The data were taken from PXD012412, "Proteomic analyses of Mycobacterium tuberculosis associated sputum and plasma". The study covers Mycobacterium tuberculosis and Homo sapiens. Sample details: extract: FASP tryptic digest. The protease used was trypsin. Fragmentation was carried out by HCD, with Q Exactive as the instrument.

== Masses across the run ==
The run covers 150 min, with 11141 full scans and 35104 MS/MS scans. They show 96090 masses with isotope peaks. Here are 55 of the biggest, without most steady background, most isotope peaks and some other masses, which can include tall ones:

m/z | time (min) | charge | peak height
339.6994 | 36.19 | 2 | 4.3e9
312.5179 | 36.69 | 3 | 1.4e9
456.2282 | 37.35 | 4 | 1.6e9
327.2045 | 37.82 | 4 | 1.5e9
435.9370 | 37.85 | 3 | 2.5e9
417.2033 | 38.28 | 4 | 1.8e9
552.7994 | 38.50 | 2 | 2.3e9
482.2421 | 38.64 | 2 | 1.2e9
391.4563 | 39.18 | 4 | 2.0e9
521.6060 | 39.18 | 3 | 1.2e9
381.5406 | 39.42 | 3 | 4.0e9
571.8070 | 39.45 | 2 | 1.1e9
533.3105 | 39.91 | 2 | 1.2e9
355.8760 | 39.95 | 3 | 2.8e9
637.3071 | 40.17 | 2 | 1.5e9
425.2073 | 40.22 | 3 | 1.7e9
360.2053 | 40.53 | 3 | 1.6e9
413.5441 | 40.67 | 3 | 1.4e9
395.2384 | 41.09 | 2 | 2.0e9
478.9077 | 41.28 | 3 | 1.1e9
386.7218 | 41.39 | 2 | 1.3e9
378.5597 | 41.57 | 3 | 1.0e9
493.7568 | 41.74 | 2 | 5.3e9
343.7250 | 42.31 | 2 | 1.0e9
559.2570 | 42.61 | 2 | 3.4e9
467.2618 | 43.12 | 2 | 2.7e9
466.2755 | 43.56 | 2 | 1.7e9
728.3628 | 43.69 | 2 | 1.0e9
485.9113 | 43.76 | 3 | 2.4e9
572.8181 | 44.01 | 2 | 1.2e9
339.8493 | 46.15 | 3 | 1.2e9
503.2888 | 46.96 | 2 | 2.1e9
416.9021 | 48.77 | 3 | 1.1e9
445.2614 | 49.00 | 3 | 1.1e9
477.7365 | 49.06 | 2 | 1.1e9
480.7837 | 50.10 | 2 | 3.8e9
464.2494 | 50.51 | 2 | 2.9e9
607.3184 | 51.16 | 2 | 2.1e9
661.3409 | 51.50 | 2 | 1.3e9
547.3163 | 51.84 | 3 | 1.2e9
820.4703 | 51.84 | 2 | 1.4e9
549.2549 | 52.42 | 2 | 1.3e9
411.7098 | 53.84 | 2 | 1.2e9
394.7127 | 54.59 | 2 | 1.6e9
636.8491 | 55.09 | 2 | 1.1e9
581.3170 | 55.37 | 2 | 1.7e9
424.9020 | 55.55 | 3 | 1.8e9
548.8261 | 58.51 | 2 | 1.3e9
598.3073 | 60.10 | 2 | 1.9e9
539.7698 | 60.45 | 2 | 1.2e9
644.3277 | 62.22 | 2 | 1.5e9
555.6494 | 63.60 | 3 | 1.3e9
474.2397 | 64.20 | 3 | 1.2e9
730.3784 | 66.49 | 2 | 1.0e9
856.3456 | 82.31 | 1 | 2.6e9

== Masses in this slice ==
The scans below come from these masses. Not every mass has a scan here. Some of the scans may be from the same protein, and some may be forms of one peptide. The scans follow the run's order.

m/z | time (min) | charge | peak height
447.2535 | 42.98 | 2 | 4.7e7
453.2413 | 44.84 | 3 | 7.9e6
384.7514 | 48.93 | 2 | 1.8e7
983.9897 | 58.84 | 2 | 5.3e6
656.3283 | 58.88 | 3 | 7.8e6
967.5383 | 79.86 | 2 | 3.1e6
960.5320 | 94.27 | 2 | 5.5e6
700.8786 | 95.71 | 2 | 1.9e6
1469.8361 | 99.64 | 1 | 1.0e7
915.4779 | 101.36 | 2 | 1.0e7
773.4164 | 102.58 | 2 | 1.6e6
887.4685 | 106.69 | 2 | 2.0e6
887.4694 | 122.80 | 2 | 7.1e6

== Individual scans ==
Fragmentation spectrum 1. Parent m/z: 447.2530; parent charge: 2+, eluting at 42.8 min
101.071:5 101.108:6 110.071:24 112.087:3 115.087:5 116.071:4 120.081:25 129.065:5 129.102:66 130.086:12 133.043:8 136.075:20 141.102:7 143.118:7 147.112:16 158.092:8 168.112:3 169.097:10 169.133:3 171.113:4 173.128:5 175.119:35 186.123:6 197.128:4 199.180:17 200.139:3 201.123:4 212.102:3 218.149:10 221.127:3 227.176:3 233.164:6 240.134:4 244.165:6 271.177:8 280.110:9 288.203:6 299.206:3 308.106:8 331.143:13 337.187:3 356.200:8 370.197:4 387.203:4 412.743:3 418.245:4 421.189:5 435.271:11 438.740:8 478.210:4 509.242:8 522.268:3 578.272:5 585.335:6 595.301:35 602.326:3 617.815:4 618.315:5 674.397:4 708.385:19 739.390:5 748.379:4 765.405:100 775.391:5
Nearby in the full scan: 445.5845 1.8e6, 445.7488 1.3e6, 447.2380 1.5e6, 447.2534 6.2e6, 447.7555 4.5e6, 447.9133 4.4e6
Annotated peaks:
* 175.119 = y1
* 288.203 = y2
* 435.271 = y3
* 595.301 = y4
* 708.385 = y5
* 765.405 = y6
* 186.123 = b2
* 299.206 = b3
* 158.092 = y1-NH3
* 271.177 = y2-NH3
* 418.245 = y3-NH3
* 578.272 = y4-NH3
* 748.379 = y6-NH3
* 168.112 = b2-H2O
* 169.097 = b2-NH3
* 101.108 = a1
* 438.740 = parent-NH3 2+
* 143.118 = int. GI-CO
* 171.113 = int. GI
* 280.110 = int. C[Carbamidomethyl]F-CO
* 308.106 = int. C[Carbamidomethyl]F
* 331.143 = int. GIC[Carbamidomethyl]
* 421.189 = int. IC[Carbamidomethyl]F
* 478.210 = int. GIC[Carbamidomethyl]F
* 112.087 = Imm-R-NH3
* 120.081 = Imm-F
* 133.043 = Imm-C(cam)
Leading candidate: KGIC[Carbamidomethyl]FIR
ID confidence: very strong

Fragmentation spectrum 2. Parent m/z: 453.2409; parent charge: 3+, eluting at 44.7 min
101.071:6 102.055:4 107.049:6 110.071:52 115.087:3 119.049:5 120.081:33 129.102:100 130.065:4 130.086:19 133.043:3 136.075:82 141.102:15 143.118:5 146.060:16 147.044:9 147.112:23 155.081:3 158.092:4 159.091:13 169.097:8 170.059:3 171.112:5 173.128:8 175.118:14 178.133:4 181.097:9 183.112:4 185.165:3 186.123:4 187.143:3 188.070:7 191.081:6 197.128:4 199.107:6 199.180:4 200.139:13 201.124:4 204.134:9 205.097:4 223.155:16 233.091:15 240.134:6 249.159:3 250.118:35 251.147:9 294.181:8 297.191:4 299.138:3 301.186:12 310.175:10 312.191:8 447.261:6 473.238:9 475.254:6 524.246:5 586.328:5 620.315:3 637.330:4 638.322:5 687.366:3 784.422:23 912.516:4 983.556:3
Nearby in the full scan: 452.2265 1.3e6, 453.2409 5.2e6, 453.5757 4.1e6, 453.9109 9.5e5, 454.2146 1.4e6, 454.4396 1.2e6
Annotated peaks:
* 147.112 = y1
* 310.175 = y2
* 473.238 = y3
* 687.366 = y5
* 784.422 = y6
* 912.516 = y7
* 983.556 = y8
* 129.102 = y1-H2O
* 130.086 = y1-NH3
* 250.118 = a2
* 294.181 = int. PTL-H2O
* 297.191 = int. PAK
* 312.191 = int. PTL
* 475.254 = int. PTLY
* 136.075 = Imm-Y
Leading candidate: NYPAKPTLYYK
ID confidence: very strong

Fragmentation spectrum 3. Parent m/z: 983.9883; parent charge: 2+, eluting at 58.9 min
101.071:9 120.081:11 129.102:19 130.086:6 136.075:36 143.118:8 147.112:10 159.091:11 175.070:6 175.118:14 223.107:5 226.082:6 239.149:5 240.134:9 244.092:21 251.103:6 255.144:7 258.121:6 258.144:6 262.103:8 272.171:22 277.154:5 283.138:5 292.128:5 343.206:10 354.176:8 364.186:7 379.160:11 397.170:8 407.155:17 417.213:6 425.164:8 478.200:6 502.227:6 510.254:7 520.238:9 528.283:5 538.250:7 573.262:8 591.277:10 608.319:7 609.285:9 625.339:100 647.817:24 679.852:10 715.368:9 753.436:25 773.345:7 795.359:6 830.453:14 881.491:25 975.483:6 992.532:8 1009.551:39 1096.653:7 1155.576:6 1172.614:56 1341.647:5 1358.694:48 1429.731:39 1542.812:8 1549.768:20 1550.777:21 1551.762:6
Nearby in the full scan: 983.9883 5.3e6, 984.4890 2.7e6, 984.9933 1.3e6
Annotated peaks:
* 175.118 = y1
* 272.171 = y2
* 343.206 = y3
* 528.283 = y5
* 625.339 = y6
* 753.436 = y7
* 881.491 = y8
* 1009.551 = y9
* 1172.614 = y10
* 1358.694 = y11
* 679.852 = y11 2+
* 1429.731 = y12
* 715.368 = y12 2+
* 1542.812 = y13
* 175.070 = b2
* 262.103 = b3
* 425.164 = b4
* 538.250 = b5
* 609.285 = b6
* 795.359 = b7
* 255.144 = y2-NH3
* 608.319 = y6-NH3
* 992.532 = y9-NH3
* 1155.576 = y10-NH3
* 244.092 = b3-H2O
* 407.155 = b4-H2O
* 520.238 = b5-H2O
* 591.277 = b6-H2O
* 397.170 = a4
* 510.254 = a5
* 975.483 = parent-NH3 2+
* 223.107 = int. SY-CO
* 251.103 = int. SY
* 258.121 = int. AW
* 277.154 = int. YL
* 283.138 = int. PGQ
* 292.128 = int. YQ
* 354.176 = int. PGQA
* 364.186 = int. SYL
* 101.071 = Imm-Q
* 136.075 = Imm-Y
* 159.091 = Imm-W
Leading candidate: SSSYLAWYQQKPGQAPR
ID confidence: very strong

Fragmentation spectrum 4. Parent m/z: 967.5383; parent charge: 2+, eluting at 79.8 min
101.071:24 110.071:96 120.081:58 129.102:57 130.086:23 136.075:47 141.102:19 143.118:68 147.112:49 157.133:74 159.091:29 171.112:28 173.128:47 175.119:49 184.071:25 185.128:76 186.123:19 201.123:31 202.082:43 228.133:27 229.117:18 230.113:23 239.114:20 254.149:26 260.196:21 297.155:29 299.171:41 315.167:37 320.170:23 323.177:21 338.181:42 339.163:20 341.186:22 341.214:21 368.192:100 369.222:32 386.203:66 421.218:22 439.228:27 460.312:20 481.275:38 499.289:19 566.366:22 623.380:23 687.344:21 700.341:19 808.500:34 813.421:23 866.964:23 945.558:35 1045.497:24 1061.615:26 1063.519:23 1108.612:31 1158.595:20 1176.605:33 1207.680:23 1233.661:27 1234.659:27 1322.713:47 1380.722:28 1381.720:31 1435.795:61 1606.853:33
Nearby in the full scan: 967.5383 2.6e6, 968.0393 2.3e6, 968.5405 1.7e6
Annotated peaks:
* 147.112 = y1
* 260.196 = y2
* 460.312 = y4
* 623.380 = y5
* 808.500 = y6
* 945.558 = y7
* 1108.612 = y8
* 1207.680 = y9
* 1322.713 = y10
* 1435.795 = y11
* 185.128 = b2
* 299.171 = b3
* 386.203 = b4
* 499.289 = b5
* 129.102 = y1-H2O
* 130.086 = y1-NH3
* 866.964 = y14-NH3 2+
* 368.192 = b4-H2O
* 481.275 = b5-H2O
* 157.133 = a2
* 173.128 = int. SI-CO
* 184.071 = int. NS-H2O
* 201.123 = int. SI
* 202.082 = int. NS
* 228.133 = int. LN
* 229.117 = int. ID
* 297.155 = int. LNS-H2O
* 315.167 = int. LNS
* 110.071 = Imm-H
* 136.075 = Imm-Y
Leading candidate: ALNSIIDVYHK[Carbamidomethyl]YSLIK
ID confidence: weak
Alternatives: ALNSIIDVYH[Carbamidomethyl]KYSLIK, very weak
The peaks do not settle the modification site.

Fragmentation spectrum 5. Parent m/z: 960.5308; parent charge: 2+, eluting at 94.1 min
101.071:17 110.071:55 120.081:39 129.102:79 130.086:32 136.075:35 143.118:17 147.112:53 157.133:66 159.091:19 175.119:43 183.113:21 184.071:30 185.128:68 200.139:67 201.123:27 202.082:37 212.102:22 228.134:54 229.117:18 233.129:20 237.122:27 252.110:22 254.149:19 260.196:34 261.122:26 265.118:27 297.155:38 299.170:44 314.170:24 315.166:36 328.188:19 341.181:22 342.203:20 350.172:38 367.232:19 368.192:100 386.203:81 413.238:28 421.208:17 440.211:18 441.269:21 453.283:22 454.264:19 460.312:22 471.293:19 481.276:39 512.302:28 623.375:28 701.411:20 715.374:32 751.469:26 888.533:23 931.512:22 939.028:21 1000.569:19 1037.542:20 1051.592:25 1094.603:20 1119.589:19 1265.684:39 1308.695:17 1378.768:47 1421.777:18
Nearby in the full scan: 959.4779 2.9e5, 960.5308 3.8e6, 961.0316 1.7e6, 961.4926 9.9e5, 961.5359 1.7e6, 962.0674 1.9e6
Annotated peaks: none made
Leading candidate: no reliable match

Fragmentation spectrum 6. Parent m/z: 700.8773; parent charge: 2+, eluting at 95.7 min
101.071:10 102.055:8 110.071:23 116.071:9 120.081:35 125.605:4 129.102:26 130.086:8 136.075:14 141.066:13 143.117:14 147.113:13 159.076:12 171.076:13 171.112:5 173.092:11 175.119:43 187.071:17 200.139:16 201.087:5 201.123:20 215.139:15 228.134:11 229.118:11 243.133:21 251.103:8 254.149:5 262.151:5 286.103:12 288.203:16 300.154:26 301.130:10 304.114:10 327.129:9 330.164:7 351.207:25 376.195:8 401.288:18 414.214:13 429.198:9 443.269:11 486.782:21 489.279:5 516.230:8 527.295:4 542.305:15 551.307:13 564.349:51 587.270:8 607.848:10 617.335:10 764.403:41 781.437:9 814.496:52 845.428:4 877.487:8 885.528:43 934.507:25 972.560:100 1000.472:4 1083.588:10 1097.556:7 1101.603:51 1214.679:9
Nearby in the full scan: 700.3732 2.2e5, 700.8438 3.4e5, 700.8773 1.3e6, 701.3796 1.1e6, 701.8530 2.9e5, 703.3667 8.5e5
Annotated peaks:
* 175.119 = y1
* 288.203 = y2
* 401.288 = y3
* 564.349 = y4
* 814.496 = y6
* 885.528 = y7
* 443.269 = y7 2+
* 972.560 = y8
* 486.782 = y8 2+
* 1101.603 = y9
* 551.307 = y9 2+
* 1214.679 = y10
* 607.848 = y10 2+
* 187.071 = b2
* 300.154 = b3
* 429.198 = b4
* 516.230 = b5
* 587.270 = b6
* 1000.472 = b9
* 1083.588 = y9-H2O
* 542.305 = y9-H2O 2+
* 159.076 = a2
* 201.123 = int. DL-CO
* 215.139 = int. LE-CO
* 229.118 = int. DL
* 243.133 = int. LE
* 301.130 = int. HY
* 330.164 = int. LES
* 414.214 = int. LHY
* 527.295 = int. LHYI
* 102.055 = Imm-E
* 110.071 = Imm-H
* 136.075 = Imm-Y
Leading candidate: ADLESALHYILR
ID confidence: very strong

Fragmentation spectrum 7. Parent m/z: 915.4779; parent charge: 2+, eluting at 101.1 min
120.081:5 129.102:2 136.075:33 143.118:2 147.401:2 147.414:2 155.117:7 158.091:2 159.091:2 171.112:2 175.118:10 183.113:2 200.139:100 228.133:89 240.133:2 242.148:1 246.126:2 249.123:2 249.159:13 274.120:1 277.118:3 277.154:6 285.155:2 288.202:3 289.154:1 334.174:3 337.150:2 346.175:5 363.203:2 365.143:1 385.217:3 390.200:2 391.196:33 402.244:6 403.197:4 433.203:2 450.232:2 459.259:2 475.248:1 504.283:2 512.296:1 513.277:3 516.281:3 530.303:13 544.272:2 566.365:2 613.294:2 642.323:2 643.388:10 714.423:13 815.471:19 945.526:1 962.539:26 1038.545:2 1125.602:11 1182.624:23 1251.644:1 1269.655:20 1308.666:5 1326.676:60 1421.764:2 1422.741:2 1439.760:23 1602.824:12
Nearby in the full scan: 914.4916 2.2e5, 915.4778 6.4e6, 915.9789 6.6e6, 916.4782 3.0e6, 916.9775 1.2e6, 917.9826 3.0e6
Annotated peaks:
* 175.118 = y1
* 1269.655 = y12
* 1326.676 = y13
* 1439.760 = y14
* 391.196 = b3
* 504.283 = b4
* 158.091 = y1-NH3
* 1251.644 = y12-H2O
* 1308.666 = y13-H2O
* 1421.764 = y14-H2O
* 1422.741 = y14-NH3
* 129.102 = a1
* 363.203 = a3
* 242.148 = int. LGA
* 120.081 = Imm-F
Leading candidate: [Carbamidomethyl]-VSFLGAQLPPEVAAM[Oxidation]AR
ID confidence: weak

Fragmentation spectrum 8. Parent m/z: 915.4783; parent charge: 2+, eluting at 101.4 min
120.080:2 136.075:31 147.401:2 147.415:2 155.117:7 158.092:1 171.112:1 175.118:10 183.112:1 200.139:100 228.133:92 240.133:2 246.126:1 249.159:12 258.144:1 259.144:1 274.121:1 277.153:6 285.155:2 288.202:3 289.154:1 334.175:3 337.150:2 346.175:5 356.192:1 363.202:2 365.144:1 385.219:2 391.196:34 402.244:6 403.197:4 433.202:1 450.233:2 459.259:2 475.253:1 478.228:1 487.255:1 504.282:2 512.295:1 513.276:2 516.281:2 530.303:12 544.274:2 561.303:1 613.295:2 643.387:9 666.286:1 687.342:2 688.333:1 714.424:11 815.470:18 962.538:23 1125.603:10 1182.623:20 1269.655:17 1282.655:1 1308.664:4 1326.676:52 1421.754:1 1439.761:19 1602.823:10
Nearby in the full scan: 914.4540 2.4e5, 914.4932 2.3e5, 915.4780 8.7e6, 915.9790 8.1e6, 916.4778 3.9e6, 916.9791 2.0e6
Annotated peaks:
* 175.118 = y1
* 1269.655 = y12
* 1326.676 = y13
* 1439.761 = y14
* 391.196 = b3
* 504.282 = b4
* 561.303 = b5
* 158.092 = y1-NH3
* 1308.664 = y13-H2O
* 1421.754 = y14-H2O
* 363.202 = a3
* 120.080 = Imm-F
Leading candidate: [Carbamidomethyl]-VSFLGAQLPPEVAAM[Oxidation]AR
ID confidence: very weak

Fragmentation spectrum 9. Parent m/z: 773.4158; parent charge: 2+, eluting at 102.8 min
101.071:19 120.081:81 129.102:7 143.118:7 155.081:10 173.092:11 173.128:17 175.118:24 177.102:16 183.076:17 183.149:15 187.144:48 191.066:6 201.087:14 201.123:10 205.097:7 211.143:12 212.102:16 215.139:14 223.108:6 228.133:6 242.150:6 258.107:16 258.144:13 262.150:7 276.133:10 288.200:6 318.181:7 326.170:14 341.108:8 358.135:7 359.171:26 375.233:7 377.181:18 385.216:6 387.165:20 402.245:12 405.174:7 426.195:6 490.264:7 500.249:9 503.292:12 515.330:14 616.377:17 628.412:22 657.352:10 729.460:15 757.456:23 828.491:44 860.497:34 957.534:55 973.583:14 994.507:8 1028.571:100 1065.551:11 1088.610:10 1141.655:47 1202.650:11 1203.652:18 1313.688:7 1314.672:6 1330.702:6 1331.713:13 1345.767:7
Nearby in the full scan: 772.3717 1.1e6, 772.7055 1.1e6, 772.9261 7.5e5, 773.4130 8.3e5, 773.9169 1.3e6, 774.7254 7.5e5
Annotated peaks:
* 175.118 = y1
* 288.200 = y2
* 402.245 = y3
* 515.330 = y4
* 628.412 = y5
* 757.456 = y6
* 828.491 = y7
* 957.534 = y8
* 1028.571 = y9
* 1141.655 = y10
* 201.087 = b2
* 258.107 = b3
* 405.174 = b4
* 385.216 = y3-NH3
* 183.076 = b2-H2O
* 387.165 = b4-H2O
* 500.249 = b5-H2O
* 173.092 = a2
* 377.181 = a4
* 177.102 = int. GF-CO
* 205.097 = int. GF
* 228.133 = int. LN
* 276.133 = int. AGF
* 318.181 = int. GFL
* 120.081 = Imm-F
Leading candidate: EAGFLAEAELLNLR
ID confidence: very strong

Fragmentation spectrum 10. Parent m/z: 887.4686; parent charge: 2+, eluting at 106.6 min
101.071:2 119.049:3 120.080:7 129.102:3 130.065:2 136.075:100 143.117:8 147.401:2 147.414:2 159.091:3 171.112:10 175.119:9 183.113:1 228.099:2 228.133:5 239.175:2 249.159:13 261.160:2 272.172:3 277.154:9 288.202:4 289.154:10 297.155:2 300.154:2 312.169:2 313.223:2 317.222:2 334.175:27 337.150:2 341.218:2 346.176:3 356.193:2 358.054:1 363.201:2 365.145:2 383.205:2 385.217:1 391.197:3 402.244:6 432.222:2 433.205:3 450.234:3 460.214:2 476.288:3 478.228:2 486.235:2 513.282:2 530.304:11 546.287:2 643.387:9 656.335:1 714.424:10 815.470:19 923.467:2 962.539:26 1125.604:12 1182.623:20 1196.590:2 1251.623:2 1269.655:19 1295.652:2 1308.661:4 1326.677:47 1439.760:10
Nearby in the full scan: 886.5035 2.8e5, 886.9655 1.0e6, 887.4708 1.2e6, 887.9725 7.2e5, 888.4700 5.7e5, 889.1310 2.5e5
Annotated peaks: none made
Leading candidate: not identified

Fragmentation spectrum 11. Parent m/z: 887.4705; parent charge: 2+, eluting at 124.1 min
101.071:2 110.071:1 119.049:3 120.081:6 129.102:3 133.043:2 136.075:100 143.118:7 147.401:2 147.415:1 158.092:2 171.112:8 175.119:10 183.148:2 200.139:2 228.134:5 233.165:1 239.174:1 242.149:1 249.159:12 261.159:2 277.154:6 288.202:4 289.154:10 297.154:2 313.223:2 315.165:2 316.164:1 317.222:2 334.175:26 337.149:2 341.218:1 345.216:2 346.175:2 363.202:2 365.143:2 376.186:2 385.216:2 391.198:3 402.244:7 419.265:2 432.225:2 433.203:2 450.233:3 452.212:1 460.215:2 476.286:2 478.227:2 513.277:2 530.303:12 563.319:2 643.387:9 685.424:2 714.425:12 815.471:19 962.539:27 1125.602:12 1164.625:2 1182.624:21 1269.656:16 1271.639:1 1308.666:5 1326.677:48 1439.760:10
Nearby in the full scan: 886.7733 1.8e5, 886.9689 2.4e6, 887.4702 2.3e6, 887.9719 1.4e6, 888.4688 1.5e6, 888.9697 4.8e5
Annotated peaks:
* 175.119 = y1
* 1269.656 = y12
* 1326.677 = y13
* 1439.760 = y14
* 334.175 = b3
* 158.092 = y1-NH3
* 1308.666 = y13-H2O
* 316.164 = b3-H2O
* 242.149 = int. LGA
* 101.071 = Imm-Q
* 120.081 = Imm-F
Leading candidate: VSFLGAQLPPEVAAM[Oxidation]AR as its M+1 isotope
ID confidence: weak

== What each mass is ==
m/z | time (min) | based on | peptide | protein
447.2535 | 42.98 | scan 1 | KGIC[Carbamidomethyl]FIR | TKT
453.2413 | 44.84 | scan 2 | NYPAKPTLYYK | APOH
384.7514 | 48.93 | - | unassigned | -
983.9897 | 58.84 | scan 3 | SSSYLAWYQQKPGQAPR | IGKV3-20
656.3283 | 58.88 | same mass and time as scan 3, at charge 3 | SSSYLAWYQQKPGQAPR | IGKV3-20
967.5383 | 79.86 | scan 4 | ALNSIIDVYHK[Carbamidomethyl]YSLIK (uncertain) | S100A8, if the peptide is right
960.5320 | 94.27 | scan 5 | unassigned | -
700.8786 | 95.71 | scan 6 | ADLESALHYILR | QSOX1
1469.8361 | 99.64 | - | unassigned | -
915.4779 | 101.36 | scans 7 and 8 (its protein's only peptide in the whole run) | [Carbamidomethyl]-VSFLGAQLPPEVAAM[Oxidation]AR (only a guess) | COMMD5, if the peptide is right (rests on one peptide)
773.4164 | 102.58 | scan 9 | EAGFLAEAELLNLR | TKT
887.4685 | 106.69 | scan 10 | unassigned | -
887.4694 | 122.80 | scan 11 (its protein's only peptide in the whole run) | VSFLGAQLPPEVAAM[Oxidation]AR as its M+1 isotope (only a guess) | COMMD5, if the peptide is right (rests on one peptide)

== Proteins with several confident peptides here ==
- Scans 1 and 9: 2 peptides of Transketolase (TKT, P29401). These scans cover residues 88-101 and 465-471 of its 623 residues.